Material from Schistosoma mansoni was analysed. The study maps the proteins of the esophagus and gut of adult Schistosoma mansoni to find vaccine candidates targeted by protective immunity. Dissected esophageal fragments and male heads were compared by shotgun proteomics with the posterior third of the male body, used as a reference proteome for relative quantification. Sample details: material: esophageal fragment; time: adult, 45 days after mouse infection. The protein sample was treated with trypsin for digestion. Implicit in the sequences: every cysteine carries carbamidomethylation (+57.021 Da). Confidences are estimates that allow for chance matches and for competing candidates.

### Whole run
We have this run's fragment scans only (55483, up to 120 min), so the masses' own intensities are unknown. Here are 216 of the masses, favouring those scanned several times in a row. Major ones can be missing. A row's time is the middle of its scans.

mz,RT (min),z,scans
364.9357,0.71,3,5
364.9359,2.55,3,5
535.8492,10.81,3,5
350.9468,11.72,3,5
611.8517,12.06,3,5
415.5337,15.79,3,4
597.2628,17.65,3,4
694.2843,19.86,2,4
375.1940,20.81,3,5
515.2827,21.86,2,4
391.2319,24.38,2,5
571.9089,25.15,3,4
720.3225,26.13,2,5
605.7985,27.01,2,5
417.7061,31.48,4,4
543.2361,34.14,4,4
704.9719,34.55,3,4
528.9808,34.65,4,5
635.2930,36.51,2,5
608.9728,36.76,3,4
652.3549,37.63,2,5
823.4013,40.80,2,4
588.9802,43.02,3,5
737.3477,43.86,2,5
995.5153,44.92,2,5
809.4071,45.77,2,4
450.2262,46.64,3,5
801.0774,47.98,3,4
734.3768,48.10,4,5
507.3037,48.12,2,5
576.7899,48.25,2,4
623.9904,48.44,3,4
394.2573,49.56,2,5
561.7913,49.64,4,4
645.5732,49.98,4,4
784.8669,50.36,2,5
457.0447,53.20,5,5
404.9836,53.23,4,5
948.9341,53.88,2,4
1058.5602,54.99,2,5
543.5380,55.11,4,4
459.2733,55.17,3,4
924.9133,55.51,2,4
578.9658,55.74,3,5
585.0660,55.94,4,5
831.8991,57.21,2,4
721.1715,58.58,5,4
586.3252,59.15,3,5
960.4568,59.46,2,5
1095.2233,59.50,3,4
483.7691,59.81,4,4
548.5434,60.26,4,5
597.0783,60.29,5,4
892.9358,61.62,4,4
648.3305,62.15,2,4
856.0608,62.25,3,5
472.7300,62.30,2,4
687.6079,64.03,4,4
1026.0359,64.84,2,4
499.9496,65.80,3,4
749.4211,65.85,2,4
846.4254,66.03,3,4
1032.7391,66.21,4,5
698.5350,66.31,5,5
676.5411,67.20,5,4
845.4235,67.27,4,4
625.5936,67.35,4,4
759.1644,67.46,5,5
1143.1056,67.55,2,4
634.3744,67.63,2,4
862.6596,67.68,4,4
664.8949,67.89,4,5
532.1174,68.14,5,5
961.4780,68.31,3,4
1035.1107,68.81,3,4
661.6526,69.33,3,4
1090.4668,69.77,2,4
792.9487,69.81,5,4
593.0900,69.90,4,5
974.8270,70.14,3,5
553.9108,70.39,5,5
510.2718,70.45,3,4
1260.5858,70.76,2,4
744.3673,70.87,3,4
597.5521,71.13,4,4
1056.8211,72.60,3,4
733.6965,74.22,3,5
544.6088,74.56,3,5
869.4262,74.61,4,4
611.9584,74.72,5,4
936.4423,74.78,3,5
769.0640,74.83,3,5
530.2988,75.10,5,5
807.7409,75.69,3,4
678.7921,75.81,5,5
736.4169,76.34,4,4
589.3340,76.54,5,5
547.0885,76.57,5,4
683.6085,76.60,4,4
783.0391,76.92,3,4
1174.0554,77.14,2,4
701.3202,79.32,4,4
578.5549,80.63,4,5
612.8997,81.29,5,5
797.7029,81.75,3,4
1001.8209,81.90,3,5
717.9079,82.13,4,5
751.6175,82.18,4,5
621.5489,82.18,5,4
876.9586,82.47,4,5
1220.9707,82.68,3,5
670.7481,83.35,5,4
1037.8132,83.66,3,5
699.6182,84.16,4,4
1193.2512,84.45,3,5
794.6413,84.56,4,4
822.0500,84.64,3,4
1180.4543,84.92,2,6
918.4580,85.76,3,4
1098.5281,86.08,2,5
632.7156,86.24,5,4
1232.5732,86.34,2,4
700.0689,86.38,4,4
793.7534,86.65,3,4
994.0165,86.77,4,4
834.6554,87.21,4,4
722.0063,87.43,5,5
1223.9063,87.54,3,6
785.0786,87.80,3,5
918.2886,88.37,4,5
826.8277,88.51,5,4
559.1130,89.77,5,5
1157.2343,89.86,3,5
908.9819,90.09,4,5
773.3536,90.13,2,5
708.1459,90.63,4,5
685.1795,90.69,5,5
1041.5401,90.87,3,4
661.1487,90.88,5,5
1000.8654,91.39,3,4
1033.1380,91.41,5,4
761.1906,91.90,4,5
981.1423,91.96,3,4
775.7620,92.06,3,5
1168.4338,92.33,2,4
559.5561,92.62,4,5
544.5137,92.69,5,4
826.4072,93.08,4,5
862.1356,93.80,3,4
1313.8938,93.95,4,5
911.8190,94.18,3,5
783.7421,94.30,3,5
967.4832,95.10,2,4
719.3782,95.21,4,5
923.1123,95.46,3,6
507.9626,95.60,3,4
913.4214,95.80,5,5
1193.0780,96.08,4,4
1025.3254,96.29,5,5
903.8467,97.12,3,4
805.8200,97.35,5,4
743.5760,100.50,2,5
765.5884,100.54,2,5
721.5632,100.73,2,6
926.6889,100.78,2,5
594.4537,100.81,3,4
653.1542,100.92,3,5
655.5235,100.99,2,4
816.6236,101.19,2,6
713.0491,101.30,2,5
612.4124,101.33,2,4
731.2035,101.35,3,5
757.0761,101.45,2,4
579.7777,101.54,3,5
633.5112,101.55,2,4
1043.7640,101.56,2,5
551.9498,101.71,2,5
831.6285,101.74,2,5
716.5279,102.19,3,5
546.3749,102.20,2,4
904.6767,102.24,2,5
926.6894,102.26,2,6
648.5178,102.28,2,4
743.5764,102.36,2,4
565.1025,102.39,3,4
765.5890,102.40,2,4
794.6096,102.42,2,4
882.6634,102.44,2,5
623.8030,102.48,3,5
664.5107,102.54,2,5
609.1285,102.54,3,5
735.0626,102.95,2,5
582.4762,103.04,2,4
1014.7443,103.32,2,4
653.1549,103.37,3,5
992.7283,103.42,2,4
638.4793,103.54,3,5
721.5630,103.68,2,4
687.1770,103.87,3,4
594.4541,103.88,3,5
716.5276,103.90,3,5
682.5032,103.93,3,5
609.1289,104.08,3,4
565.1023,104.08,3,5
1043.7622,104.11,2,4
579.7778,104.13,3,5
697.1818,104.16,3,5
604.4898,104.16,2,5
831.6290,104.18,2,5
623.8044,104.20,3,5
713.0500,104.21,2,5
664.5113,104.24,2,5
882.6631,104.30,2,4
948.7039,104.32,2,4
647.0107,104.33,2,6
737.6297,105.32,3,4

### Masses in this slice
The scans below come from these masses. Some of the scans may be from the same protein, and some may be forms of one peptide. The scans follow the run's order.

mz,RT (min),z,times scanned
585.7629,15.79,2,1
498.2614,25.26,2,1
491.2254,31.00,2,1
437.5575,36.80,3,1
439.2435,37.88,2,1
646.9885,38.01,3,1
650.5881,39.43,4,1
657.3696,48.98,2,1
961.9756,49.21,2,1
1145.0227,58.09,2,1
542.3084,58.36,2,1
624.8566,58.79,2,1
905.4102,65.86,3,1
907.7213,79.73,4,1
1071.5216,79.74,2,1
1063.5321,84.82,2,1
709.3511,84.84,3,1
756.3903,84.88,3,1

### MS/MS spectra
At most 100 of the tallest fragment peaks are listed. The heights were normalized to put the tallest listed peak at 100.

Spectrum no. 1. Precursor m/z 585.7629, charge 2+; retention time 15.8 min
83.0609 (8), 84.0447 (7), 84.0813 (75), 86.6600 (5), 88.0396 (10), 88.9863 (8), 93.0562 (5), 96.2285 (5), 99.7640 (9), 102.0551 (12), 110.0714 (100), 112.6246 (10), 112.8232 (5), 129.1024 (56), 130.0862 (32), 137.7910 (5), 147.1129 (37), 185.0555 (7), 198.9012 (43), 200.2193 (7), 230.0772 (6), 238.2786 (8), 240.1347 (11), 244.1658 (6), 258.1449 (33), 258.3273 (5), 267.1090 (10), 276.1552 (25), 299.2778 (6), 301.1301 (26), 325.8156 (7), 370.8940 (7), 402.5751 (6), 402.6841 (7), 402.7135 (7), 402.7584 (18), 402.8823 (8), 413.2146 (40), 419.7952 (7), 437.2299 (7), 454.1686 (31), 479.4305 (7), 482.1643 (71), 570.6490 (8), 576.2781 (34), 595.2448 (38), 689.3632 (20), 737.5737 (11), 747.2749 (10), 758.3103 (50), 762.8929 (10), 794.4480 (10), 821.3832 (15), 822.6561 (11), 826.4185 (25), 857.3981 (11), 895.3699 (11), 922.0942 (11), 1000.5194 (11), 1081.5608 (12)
Proposed sequence: DNDHIYHEK (99%)
Protein: Putative programmed cell death 6-interacting protein (A0A3Q0KIV9)
Ion assignments:
147.1129  y_1
276.1552  y_2
413.2146  y_3
576.2781  y_4
689.3632  y_5
826.4185  y_6
230.0772  b_2
482.1643  b_4
595.2448  b_5
758.3103  b_6
895.3699  b_7
129.1024  y_1-H2O
130.0862  y_1-NH3
258.1449  y_2-H2O
88.0396  a_1
454.1686  a_4
267.1090  int HE
301.1301  int YH
84.0447  E-H2O immonium
84.0813  K-NH3 immonium
102.0551  E immonium
110.0714  H immonium

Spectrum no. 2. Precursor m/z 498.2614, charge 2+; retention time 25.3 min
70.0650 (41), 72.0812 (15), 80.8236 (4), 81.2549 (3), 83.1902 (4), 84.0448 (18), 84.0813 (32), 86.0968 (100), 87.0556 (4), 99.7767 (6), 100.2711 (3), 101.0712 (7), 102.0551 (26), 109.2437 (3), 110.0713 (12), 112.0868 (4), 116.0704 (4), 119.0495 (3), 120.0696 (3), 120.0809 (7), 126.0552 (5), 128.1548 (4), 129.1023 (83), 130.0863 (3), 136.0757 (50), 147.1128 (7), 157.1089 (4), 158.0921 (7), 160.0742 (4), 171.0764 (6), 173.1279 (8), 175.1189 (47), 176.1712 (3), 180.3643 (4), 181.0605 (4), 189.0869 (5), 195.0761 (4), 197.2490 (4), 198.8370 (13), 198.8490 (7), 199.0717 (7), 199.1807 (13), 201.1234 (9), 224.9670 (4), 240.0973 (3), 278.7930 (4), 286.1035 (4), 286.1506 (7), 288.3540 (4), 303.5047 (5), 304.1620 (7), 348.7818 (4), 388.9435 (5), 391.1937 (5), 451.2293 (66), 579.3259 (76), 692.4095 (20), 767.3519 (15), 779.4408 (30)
Proposed sequence: ESSLKFER (99%)
Protein: Putative programmed cell death 6-interacting protein (A0A3Q0KIV9)
Ion assignments:
175.1189  y_1
304.1620  y_2
451.2293  y_3
579.3259  y_4
692.4095  y_5
779.4408  y_6
157.1089  y_1-H2O
158.0921  y_1-NH3
286.1506  y_2-H2O
199.0717  b_2-H2O
286.1035  b_3-H2O
102.0551  a_1
189.0869  a_2
173.1279  int SL-CO
201.1234  int SL
84.0448  E-H2O immonium
84.0813  K-NH3 immonium
86.0968  L/I immonium
112.0868  R-NH3 immonium
120.0809  F immonium

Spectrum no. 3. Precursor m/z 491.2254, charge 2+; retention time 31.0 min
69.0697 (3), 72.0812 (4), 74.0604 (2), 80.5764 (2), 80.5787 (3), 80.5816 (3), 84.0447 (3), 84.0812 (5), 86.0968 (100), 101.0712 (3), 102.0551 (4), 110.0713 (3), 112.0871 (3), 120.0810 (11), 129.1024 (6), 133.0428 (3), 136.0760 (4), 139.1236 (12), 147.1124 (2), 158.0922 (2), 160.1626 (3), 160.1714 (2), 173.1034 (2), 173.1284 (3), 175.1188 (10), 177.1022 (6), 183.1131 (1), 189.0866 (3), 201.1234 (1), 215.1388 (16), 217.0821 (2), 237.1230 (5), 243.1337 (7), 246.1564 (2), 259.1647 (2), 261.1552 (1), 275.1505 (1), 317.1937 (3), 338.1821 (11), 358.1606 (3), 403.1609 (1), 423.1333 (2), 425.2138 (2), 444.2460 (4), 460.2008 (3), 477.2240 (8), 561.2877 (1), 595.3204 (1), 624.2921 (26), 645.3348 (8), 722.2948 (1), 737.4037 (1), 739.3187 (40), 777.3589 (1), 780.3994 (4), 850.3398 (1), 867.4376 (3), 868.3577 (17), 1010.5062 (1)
Proposed sequence: IEDFCAAR (99%)
Protein: Putative programmed cell death 6-interacting protein (A0A3Q0KIV9)
Ion assignments:
175.1188  y_1
246.1564  y_2
317.1937  y_3
477.2240  y_4
624.2921  y_5
739.3187  y_6
868.3577  y_7
243.1337  b_2
358.1606  b_3
158.0922  y_1-NH3
460.2008  y_4-NH3
722.2948  y_6-NH3
215.1388  a_2
423.1333  int DFC
84.0447  E-H2O immonium
86.0968  L/I immonium
102.0551  E immonium
112.0871  R-NH3 immonium
120.0810  F immonium
133.0428  C(cam) immonium

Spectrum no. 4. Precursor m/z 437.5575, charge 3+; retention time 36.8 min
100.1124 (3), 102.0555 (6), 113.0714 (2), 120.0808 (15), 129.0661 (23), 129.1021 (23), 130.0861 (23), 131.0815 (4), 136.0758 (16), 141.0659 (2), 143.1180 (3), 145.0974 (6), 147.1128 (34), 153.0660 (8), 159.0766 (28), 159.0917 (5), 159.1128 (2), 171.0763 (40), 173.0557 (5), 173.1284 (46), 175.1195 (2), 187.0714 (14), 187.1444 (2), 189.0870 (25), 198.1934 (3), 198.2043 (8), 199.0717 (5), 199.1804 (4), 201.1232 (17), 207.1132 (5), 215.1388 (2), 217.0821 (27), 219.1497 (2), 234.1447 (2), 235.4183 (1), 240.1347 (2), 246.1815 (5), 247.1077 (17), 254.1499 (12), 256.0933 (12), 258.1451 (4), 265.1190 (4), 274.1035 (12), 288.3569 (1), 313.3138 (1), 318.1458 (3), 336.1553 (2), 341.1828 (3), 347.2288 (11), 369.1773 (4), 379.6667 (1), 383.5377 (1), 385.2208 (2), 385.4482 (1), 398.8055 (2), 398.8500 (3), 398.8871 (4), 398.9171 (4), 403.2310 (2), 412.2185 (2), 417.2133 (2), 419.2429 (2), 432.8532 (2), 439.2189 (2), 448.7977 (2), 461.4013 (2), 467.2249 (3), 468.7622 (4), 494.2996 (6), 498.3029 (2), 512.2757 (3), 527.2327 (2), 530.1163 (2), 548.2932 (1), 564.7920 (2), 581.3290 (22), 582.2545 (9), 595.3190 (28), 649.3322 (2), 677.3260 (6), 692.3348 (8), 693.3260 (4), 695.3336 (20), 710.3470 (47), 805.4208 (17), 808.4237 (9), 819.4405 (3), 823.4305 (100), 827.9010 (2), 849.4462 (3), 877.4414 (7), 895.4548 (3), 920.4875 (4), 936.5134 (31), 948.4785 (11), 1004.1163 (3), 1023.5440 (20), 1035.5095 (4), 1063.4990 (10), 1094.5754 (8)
Proposed sequence: TDASLLDRYEK (99%)
Protein: Putative programmed cell death 6-interacting protein (A0A3Q0KIV9)
Ion assignments:
147.1128  y_1
439.2189  y_3
595.3190  y_4
710.3470  y_5
823.4305  y_6
412.2185  y_6++
936.5134  y_7
468.7622  y_7++
1023.5440  y_8
512.2757  y_8++
1094.5754  y_9
217.0821  b_2
1035.5095  b_9
129.1021  y_1-H2O
130.0861  y_1-NH3
258.1451  y_2-H2O
692.3348  y_5-H2O
693.3260  y_5-NH3
805.4208  y_6-H2O
199.0717  b_2-H2O
189.0870  a_2
131.0815  int AS-CO
141.0659  int AS-H2O
159.0766  int AS
173.1284  int SL-CO
187.0714  int DA
201.1232  int SL
256.0933  int DAS-H2O
274.1035  int DAS
385.2208  int LDR
498.3029  int LLDR
102.0555  E immonium
136.0758  Y immonium

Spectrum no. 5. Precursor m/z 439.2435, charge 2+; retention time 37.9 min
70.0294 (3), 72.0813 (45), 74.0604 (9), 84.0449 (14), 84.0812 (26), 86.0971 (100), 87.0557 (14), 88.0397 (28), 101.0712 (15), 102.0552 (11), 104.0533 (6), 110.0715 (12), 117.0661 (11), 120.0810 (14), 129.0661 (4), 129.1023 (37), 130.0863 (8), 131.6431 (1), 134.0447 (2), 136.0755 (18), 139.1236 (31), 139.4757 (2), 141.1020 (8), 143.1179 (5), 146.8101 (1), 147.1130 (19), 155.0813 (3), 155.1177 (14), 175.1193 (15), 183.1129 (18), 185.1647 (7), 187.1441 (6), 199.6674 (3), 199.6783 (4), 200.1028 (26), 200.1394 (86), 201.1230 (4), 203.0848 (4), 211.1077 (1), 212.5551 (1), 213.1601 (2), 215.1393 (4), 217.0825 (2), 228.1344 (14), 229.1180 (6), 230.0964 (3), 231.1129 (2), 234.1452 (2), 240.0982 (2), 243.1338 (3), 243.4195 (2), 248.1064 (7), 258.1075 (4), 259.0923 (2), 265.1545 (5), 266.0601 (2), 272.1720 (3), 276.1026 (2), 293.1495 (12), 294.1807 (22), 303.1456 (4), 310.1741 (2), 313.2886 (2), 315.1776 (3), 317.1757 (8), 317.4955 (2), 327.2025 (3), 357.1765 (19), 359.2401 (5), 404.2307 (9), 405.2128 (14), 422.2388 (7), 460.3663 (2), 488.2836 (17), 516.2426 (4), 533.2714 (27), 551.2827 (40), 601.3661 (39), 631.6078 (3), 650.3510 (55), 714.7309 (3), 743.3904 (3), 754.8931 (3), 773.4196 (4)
Proposed sequence: NLVEQFK (99%)
Protein: Putative programmed cell death 6-interacting protein (A0A3Q0KIV9)
Ion assignments:
147.1130  y_1
294.1807  y_2
422.2388  y_3
551.2827  y_4
650.3510  y_5
228.1344  b_2
327.2025  b_3
129.1023  y_1-H2O
130.0863  y_1-NH3
404.2307  y_3-H2O
405.2128  y_3-NH3
533.2714  y_4-H2O
211.1077  b_2-NH3
310.1741  b_3-NH3
87.0557  a_1
200.1394  a_2
185.1647  int LV-CO
201.1230  int VE-CO
213.1601  int LV
229.1180  int VE
240.0982  int EQ-H2O
258.1075  int EQ
357.1765  int VEQ
72.0813  V immonium
84.0449  E-H2O immonium
84.0812  K-NH3 immonium
86.0971  L/I immonium
101.0712  Q immonium
102.0552  E immonium
120.0810  F immonium

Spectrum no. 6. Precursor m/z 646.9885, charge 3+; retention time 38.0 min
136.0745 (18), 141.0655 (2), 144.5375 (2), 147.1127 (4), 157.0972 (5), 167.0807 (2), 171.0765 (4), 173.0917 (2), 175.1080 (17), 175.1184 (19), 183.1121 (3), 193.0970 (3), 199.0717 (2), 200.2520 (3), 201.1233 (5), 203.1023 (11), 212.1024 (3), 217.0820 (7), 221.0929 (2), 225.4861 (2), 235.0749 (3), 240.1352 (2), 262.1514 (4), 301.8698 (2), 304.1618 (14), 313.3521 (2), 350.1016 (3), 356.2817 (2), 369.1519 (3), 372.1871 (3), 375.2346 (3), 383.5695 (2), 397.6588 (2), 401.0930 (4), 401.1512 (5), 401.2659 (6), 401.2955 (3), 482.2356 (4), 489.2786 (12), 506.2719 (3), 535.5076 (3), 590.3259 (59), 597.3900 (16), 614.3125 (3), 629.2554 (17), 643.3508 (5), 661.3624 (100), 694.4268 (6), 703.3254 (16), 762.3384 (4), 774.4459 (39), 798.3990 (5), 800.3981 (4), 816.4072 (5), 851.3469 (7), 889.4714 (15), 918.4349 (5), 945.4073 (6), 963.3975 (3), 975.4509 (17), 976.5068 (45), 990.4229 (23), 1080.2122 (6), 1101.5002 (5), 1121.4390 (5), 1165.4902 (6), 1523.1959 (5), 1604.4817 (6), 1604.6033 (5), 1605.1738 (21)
Proposed sequence: TTEKNELM[Oxidation]SDIATNISR (99%)
Protein: Putative programmed cell death 6-interacting protein (A0A3Q0KIV9)
Ion assignments:
175.1184  y_1
262.1514  y_2
375.2346  y_3
489.2786  y_4
590.3259  y_5
661.3624  y_6
774.4459  y_7
889.4714  y_8
976.5068  y_9
203.1023  b_2
703.3254  b_6
816.4072  b_7
1165.4902  b_10
643.3508  y_6-H2O
798.3990  b_7-H2O
1101.5002  b_10-CH4SO
175.1080  a_2
173.0917  int AT
183.1121  int IS-H2O
201.1233  int IS
235.0749  int M[Oxidation]S
350.1016  int M[Oxidation]SD
372.1871  int EKN

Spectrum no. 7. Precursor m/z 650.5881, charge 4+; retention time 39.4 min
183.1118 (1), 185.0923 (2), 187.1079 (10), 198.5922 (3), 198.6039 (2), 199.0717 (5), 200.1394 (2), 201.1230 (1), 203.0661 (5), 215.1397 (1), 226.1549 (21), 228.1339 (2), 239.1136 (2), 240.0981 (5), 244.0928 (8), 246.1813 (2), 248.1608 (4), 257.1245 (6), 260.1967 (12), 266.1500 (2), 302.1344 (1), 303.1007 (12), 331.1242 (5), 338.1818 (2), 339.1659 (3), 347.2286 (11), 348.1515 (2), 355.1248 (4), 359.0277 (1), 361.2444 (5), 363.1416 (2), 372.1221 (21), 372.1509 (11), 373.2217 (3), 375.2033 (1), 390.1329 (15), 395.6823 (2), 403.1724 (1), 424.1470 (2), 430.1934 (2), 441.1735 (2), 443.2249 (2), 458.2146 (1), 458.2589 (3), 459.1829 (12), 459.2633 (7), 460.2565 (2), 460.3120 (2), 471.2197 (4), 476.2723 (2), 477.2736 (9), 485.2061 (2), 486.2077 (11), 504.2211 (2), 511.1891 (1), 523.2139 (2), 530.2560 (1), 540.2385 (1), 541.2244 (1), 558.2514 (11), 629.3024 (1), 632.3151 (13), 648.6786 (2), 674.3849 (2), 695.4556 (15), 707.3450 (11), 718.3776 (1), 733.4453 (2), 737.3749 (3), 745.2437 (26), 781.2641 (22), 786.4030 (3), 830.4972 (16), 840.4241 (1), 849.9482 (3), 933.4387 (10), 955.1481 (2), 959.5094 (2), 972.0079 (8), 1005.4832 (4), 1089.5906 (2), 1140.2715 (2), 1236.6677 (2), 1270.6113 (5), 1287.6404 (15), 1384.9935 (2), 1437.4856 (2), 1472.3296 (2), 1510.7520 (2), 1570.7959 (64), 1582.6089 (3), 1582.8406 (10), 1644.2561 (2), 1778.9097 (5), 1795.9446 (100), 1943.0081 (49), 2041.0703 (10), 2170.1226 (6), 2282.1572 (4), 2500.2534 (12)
Proposed sequence: VSDQQVFPKPSVPTRPEPSYANR (99%)
Protein: Putative programmed cell death 6-interacting protein (A0A3Q0KIV9)
Ion assignments:
707.3450  y_6
933.4387  y_8
1287.6404  y_11
737.3749  y_13++
1570.7959  y_14
849.9482  y_15++
1795.9446  y_16
1943.0081  y_17
972.0079  y_17++
2170.1226  y_19
2500.2534  y_22
187.1079  b_2
302.1344  b_3
430.1934  b_4
558.2514  b_5
458.2146  y_8-H2O++
1270.6113  y_11-NH3
1778.9097  y_16-NH3
540.2385  b_5-H2O
541.2244  b_5-NH3
530.2560  a_5
185.0923  int PS
200.1394  int QV-CO
203.0661  int SD
226.1549  int PK
228.1339  int QV
244.0928  int DQ
257.1245  int QQ
331.1242  int SDQ
372.1509  int DQQ
373.2217  int FPK
375.2033  int QVF
459.1829  int SDQQ
471.2197  int DQQV

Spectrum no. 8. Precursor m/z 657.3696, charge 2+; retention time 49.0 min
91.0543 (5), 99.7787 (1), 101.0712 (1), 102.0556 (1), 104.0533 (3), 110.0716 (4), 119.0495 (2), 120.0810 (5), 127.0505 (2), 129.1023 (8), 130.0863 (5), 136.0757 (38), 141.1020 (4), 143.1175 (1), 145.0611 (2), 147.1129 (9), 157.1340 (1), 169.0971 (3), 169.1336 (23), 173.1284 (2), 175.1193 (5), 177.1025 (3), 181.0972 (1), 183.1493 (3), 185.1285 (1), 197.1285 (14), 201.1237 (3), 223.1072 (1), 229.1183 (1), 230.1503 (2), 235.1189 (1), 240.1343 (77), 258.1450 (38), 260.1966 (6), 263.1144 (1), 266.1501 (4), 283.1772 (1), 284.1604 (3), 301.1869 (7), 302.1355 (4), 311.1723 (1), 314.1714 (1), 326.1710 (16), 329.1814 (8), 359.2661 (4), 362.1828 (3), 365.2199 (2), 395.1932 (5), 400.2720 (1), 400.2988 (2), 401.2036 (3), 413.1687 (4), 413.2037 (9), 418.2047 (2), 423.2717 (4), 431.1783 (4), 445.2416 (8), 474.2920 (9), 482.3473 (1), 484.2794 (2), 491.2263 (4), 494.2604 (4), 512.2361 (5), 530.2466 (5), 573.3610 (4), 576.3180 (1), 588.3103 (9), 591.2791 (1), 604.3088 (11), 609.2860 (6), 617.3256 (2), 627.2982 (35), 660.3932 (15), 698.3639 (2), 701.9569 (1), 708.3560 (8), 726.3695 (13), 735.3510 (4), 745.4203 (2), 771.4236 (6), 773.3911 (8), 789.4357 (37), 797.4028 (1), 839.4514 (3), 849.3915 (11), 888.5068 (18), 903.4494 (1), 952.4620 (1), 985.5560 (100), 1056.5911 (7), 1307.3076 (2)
Proposed sequence: GSLAPVESVDVIK (99%)
Protein: Putative programmed cell death 6-interacting protein (A0A3Q0KIV9)
Ion assignments:
147.1129  y_1
260.1966  y_2
359.2661  y_3
474.2920  y_4
573.3610  y_5
660.3932  y_6
789.4357  y_7
888.5068  y_8
985.5560  y_9
1056.5911  y_10
145.0611  b_2
258.1450  b_3
329.1814  b_4
129.1023  y_1-H2O
130.0863  y_1-NH3
771.4236  y_7-H2O
484.2794  y_9-H2O++
127.0505  b_2-H2O
240.1343  b_3-H2O
311.1723  b_4-H2O
230.1503  a_3
301.1869  a_4
141.1020  int AP-CO
157.1340  int LA-CO
169.0971  int AP
169.1336  int PV-CO
173.1284  int SL-CO
185.1285  int LA
197.1285  int PV
201.1237  int SL
229.1183  int VE
302.1355  int SVD
314.1714  int VDV
326.1710  int PVE
401.2036  int SVDV
413.2037  int PVES
431.1783  int ESVD
627.2982  int PVESVD
102.0556  E immonium

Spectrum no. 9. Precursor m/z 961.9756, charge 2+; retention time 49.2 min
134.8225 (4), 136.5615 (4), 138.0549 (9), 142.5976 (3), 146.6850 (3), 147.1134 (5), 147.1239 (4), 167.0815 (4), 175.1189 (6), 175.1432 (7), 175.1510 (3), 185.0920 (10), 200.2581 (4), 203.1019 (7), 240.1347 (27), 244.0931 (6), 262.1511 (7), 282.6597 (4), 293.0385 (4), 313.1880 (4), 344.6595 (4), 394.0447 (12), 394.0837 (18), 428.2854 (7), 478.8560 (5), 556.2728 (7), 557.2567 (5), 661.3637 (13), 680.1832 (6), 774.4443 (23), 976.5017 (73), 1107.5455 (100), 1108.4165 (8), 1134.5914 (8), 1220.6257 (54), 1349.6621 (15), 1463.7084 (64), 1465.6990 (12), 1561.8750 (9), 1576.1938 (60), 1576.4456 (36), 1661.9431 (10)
Relative to scan 6, this peptide measures about 16.01 Da lighter. Shared peaks include scan 6's b_2, y_1, y_2, y_6, y_7 and y_9.
Proposed sequence: TTEKNELMSDIATNISR (99%)
Protein: Putative programmed cell death 6-interacting protein (A0A3Q0KIV9)
Ion assignments:
175.1189  y_1
262.1511  y_2
661.3637  y_6
774.4443  y_7
976.5017  y_9
1107.5455  y_10
1220.6257  y_11
1349.6621  y_12
1463.7084  y_13
203.1019  b_2
185.0920  b_2-H2O
556.2728  b_5-H2O
557.2567  b_5-NH3
244.0931  int NE

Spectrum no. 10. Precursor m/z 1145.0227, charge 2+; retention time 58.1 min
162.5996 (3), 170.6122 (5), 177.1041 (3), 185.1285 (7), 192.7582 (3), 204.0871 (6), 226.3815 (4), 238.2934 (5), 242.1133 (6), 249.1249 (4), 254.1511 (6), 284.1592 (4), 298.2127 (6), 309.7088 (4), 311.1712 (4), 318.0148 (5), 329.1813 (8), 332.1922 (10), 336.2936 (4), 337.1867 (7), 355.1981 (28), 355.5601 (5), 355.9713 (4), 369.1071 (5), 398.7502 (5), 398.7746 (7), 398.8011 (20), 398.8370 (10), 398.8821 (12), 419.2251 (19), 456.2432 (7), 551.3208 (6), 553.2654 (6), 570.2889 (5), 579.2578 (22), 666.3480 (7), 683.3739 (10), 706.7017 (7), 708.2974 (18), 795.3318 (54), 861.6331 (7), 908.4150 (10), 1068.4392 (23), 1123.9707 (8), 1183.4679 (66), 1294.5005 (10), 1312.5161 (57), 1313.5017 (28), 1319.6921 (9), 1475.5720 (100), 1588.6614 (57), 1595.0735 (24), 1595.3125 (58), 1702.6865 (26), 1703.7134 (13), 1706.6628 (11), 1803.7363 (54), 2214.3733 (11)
Proposed sequence: IASTLTNLYEDCLSECSGGAK (99%)
Protein: Putative programmed cell death 6-interacting protein (A0A3Q0KIV9)
Ion assignments:
332.1922  y_4
419.2251  y_5
579.2578  y_6
708.2974  y_7
795.3318  y_8
908.4150  y_9
1068.4392  y_10
1183.4679  y_11
1312.5161  y_12
1475.5720  y_13
1588.6614  y_14
1702.6865  y_15
1803.7363  y_16
185.1285  b_2
1294.5005  y_12-H2O
254.1511  b_3-H2O
355.1981  b_4-H2O
683.3739  b_7-H2O
311.1712  int LTN-H2O
329.1813  int LTN

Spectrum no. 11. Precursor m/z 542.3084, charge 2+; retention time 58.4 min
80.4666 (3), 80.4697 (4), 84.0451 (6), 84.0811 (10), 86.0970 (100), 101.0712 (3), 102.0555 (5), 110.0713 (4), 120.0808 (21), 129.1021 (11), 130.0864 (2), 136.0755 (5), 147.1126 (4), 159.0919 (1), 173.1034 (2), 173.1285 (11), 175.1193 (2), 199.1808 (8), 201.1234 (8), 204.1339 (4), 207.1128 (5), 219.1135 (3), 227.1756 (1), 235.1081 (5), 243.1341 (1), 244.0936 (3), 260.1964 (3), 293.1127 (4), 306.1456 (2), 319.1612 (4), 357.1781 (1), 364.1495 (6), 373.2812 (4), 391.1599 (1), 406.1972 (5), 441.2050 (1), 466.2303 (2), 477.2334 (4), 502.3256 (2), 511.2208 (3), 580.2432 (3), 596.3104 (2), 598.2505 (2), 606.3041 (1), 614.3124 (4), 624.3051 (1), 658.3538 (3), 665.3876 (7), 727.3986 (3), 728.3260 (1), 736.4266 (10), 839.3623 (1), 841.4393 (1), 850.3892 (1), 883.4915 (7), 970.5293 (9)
Proposed sequence: ISFAYELIK (99%)
Protein: Putative programmed cell death 6-interacting protein (A0A3Q0KIV9)
Ion assignments:
147.1126  y_1
260.1964  y_2
373.2812  y_3
502.3256  y_4
665.3876  y_5
736.4266  y_6
883.4915  y_7
970.5293  y_8
201.1234  b_2
129.1021  y_1-H2O
130.0864  y_1-NH3
173.1285  a_2
199.1808  int LI-CO
207.1128  int SF-CO
219.1135  int FA
227.1756  int LI
235.1081  int SF
243.1341  int EL
293.1127  int YE
306.1456  int SFA
364.1495  int AYE
406.1972  int YEL
477.2334  int AYEL
511.2208  int FAYE
84.0451  E-H2O immonium
84.0811  K-NH3 immonium
86.0970  L/I immonium
102.0555  E immonium
120.0808  F immonium
136.0755  Y immonium

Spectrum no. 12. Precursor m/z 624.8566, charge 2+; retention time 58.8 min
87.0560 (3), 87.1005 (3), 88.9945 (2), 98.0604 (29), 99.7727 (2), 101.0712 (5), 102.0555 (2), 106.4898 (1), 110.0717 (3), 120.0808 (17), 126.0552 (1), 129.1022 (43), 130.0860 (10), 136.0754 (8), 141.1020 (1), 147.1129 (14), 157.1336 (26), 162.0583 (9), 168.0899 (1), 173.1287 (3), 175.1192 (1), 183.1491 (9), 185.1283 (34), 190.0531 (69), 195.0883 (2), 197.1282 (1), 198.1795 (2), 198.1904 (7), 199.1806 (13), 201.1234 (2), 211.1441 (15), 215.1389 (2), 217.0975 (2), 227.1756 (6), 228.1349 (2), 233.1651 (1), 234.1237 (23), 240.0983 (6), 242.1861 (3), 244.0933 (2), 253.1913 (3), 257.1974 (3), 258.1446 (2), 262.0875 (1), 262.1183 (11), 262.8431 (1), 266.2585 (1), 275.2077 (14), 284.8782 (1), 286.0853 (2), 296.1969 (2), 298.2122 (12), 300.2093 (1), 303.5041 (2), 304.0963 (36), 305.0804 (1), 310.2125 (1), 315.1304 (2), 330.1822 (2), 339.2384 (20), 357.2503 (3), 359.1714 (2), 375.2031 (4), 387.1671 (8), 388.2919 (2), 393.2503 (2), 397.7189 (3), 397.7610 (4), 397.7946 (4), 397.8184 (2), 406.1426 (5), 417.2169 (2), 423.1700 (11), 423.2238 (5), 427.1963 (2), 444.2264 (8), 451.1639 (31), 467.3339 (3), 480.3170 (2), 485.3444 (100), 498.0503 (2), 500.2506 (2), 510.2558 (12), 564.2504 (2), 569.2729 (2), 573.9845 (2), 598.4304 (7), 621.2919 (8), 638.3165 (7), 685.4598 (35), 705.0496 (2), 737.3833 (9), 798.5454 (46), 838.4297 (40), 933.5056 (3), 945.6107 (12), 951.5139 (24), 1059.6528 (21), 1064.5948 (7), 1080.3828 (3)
Proposed sequence: [Acetyl]-M[Oxidation]NFLSIPLKK (99%)
Protein: Putative programmed cell death 6-interacting protein (A0A3Q0KIV9)
Ion assignments:
147.1129  y_1
275.2077  y_2
388.2919  y_3
485.3444  y_4
598.4304  y_5
685.4598  y_6
798.5454  y_7
945.6107  y_8
1059.6528  y_9
190.0531  b_1
304.0963  b_2
451.1639  b_3
564.2504  b_4
129.1022  y_1-H2O
130.0860  y_1-NH3
257.1974  y_2-H2O
467.3339  y_4-H2O
240.0983  b_2-CH4SO
286.0853  b_2-H2O
387.1671  b_3-CH4SO
500.2506  b_4-CH4SO
162.0583  a_1
423.1700  a_3
173.1287  int LS-CO
183.1491  int IP-CO
201.1234  int LS
211.1441  int IP
234.1237  int NF-CO
242.1861  int LK
262.1183  int NF
339.2384  int PLK
375.2031  int NFL
87.0560  N immonium
120.0808  F immonium

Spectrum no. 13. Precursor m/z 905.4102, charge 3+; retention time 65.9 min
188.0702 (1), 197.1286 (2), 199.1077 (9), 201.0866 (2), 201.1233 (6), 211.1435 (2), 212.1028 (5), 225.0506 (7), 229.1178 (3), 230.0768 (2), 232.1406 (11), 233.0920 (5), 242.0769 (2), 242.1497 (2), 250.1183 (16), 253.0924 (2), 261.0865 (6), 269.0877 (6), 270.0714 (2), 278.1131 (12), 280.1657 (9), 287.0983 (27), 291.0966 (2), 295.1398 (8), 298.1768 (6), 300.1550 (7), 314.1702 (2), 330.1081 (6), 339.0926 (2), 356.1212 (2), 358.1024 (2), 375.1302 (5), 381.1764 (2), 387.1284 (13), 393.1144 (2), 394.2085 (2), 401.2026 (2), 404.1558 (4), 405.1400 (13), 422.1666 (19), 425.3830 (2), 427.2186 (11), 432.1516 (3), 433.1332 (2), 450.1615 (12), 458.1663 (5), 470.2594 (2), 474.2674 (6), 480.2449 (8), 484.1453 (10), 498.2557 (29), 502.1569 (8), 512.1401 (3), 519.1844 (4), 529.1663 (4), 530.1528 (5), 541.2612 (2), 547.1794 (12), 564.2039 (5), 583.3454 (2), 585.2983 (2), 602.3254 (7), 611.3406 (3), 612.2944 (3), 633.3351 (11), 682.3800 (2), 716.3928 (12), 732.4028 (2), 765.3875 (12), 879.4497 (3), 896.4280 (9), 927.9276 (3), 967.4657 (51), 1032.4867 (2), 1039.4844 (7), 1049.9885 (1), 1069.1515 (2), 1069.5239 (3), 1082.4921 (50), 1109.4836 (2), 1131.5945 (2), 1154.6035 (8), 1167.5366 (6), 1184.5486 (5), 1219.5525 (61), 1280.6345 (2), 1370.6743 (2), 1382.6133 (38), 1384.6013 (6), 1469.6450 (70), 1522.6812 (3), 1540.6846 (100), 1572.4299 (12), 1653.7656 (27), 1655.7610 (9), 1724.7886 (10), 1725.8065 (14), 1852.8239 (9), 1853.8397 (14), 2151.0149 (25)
Proposed sequence: GDNYNPTVEAIASYHDAMYQLEGR (99%)
Protein: Putative programmed cell death 6-interacting protein (A0A3Q0KIV9)
Ion assignments:
232.1406  y_2
474.2674  y_4
602.3254  y_5
765.3875  y_6
896.4280  y_7
967.4657  y_8
1082.4921  y_9
1219.5525  y_10
1382.6133  y_11
1469.6450  y_12
1540.6846  y_13
1653.7656  y_14
1724.7886  y_15
1853.8397  y_16
2151.0149  y_19
287.0983  b_3
450.1615  b_4
564.2039  b_5
585.2983  y_5-NH3
1522.6812  y_13-H2O
269.0877  b_3-H2O
270.0714  b_3-NH3
432.1516  b_4-H2O
433.1332  b_4-NH3
547.1794  b_5-NH3
422.1666  a_4
199.1077  int PT
201.0866  int EA
201.1233  int TV
212.1028  int NP
229.1178  int VE
230.0768  int DN
242.1497  int QL
250.1183  int NY-CO
253.0924  int HD
278.1131  int NY
280.1657  int PTV-H2O
298.1768  int PTV
300.1550  int VEA
314.1702  int EAI
401.2026  int TVEA
427.2186  int PTVE
498.2557  int PTVEA
611.3406  int PTVEAI
1725.8065  y_15 isotope

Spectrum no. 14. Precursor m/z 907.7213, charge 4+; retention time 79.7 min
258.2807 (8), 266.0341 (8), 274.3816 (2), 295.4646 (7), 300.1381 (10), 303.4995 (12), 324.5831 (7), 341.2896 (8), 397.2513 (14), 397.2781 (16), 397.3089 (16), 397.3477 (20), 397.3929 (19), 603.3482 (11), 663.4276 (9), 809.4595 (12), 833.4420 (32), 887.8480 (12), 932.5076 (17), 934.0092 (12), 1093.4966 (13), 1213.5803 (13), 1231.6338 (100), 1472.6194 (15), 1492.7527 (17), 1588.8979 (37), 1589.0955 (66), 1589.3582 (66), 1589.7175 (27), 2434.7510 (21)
Proposed sequence: KTPLTFPLSSSNTKDYFENLLPMAVTEAVNTAK (60%)
Protein: Putative programmed cell death 6-interacting protein (A0A3Q0KIV9), if the peptide is right
Ion assignments:
603.3482  y_6
833.4420  y_8
932.5076  y_9
1231.6338  y_12
300.1381  int PMA

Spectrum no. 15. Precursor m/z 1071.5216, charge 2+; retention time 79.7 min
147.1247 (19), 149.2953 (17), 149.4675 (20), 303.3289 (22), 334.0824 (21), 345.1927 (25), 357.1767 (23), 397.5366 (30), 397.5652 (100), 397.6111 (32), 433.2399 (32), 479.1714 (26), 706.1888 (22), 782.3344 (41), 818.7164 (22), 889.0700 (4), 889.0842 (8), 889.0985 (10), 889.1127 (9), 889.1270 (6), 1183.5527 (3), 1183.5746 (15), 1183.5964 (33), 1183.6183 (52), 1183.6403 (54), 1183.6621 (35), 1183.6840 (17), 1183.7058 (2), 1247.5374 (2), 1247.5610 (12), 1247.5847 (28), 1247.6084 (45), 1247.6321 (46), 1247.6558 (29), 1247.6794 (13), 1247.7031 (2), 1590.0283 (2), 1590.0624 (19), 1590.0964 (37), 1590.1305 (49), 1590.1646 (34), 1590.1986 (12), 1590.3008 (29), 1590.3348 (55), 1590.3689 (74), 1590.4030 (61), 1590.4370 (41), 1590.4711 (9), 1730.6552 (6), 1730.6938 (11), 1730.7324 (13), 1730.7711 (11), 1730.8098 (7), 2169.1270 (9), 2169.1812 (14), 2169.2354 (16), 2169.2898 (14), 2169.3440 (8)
Proposed sequence: DYFENLLPM[Oxidation]AVTEAVNTAK (60%)
Protein: Putative programmed cell death 6-interacting protein (A0A3Q0KIV9), if the peptide is right
Ion assignments:
433.2399  y_4
1247.6321  y_12
782.3344  b_6

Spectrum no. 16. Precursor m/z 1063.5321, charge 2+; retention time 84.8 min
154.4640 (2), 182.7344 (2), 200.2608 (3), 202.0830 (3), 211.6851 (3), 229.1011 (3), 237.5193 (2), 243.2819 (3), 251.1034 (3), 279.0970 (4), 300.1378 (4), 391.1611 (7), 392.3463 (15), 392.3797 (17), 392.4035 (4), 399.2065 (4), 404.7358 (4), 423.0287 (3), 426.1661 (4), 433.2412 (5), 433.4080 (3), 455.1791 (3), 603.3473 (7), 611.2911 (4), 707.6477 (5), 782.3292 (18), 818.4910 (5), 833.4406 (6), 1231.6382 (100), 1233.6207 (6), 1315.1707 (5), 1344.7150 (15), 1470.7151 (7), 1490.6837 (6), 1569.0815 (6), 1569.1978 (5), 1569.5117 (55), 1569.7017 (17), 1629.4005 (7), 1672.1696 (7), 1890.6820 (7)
Proposed sequence: DYFENLLPMAVTEAVNTAK (90%)
Protein: Putative programmed cell death 6-interacting protein (A0A3Q0KIV9)
Ion assignments:
433.2412  y_4
603.3473  y_6
833.4406  y_8
1231.6382  y_12
1344.7150  y_13
279.0970  b_2
426.1661  b_3
782.3292  b_6
251.1034  a_2
229.1011  int PM
300.1378  int PMA
391.1611  int FEN
399.2065  int PMAV

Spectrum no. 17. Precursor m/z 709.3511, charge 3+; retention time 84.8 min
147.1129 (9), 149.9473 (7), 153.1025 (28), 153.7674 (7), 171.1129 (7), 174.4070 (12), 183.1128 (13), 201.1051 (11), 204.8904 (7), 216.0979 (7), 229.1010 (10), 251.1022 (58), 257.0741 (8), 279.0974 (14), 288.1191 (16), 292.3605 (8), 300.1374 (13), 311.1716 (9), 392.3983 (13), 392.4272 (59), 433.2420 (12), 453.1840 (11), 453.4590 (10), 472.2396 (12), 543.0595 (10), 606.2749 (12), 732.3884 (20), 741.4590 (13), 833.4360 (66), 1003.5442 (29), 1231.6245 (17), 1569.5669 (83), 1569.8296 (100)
Same neutral mass as scan 16, at another charge and at about the same time. The peaks in common include that scan's b_2, y_4, y_8 and y_12.
Proposed sequence: DYFENLLPMAVTEAVNTAK (90%)
Protein: Putative programmed cell death 6-interacting protein (A0A3Q0KIV9)
Ion assignments:
147.1129  y_1
433.2420  y_4
732.3884  y_7
833.4360  y_8
1003.5442  y_10
1231.6245  y_12
279.0974  b_2
251.1022  a_2
300.1374  int PMA

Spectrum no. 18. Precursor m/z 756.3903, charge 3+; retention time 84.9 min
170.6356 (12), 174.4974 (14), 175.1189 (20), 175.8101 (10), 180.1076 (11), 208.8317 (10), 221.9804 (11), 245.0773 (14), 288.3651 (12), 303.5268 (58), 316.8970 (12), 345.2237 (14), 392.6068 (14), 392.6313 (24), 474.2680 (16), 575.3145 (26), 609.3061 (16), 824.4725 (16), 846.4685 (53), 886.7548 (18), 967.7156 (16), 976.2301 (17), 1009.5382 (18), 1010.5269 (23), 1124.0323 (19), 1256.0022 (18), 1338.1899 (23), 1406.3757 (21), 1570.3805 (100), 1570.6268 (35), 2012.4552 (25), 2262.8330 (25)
Proposed sequence: GLLTM[Oxidation]LNLAADEYSALTEAVR (90%)
Protein: Putative programmed cell death 6-interacting protein (A0A3Q0KIV9)
Ion assignments:
175.1189  y_1
345.2237  y_3
474.2680  y_4
575.3145  y_5
846.4685  y_8
1009.5382  y_9

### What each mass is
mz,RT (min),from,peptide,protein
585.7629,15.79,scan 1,DNDHIYHEK,Putative programmed cell death 6-interacting protein (A0A3Q0KIV9)
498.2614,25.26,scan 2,ESSLKFER,Putative programmed cell death 6-interacting protein (A0A3Q0KIV9)
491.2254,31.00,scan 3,IEDFCAAR,Putative programmed cell death 6-interacting protein (A0A3Q0KIV9)
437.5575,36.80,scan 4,TDASLLDRYEK,Putative programmed cell death 6-interacting protein (A0A3Q0KIV9)
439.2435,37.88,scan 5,NLVEQFK,Putative programmed cell death 6-interacting protein (A0A3Q0KIV9)
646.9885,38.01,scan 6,TTEKNELM[Oxidation]SDIATNISR,Putative programmed cell death 6-interacting protein (A0A3Q0KIV9)
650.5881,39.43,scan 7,VSDQQVFPKPSVPTRPEPSYANR,Putative programmed cell death 6-interacting protein (A0A3Q0KIV9)
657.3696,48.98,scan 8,GSLAPVESVDVIK,Putative programmed cell death 6-interacting protein (A0A3Q0KIV9)
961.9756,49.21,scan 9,TTEKNELMSDIATNISR,Putative programmed cell death 6-interacting protein (A0A3Q0KIV9)
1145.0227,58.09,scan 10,IASTLTNLYEDCLSECSGGAK,Putative programmed cell death 6-interacting protein (A0A3Q0KIV9)
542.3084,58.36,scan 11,ISFAYELIK,Putative programmed cell death 6-interacting protein (A0A3Q0KIV9)
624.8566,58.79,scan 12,[Acetyl]-M[Oxidation]NFLSIPLKK,Putative programmed cell death 6-interacting protein (A0A3Q0KIV9)
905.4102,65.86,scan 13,GDNYNPTVEAIASYHDAMYQLEGR,Putative programmed cell death 6-interacting protein (A0A3Q0KIV9)
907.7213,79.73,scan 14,KTPLTFPLSSSNTKDYFENLLPMAVTEAVNTAK (uncertain),"Putative programmed cell death 6-interacting protein (A0A3Q0KIV9), if the peptide is right"
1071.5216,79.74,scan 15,DYFENLLPM[Oxidation]AVTEAVNTAK (uncertain),"Putative programmed cell death 6-interacting protein (A0A3Q0KIV9), if the peptide is right"
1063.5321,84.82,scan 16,DYFENLLPMAVTEAVNTAK,Putative programmed cell death 6-interacting protein (A0A3Q0KIV9)
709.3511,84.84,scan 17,DYFENLLPMAVTEAVNTAK,Putative programmed cell death 6-interacting protein (A0A3Q0KIV9)
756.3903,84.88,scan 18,GLLTM[Oxidation]LNLAADEYSALTEAVR,Putative programmed cell death 6-interacting protein (A0A3Q0KIV9)

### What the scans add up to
- Scans 1, 2, 3, 4, 5, 6, 7, 8, 9, 10, 11, 12, 13, 16, 17 and 18: 14 peptides of Putative programmed cell death 6-interacting protein (A0A3Q0KIV9). These scans cover residues 1-10, 54-77, 101-108, 203-223, 266-274, 286-292, 301-309, 314-326, 341-359, 493-503, 642-662, 682-706 and 709-731 of its 854 residues. Scans 14 and 15 may belong here too.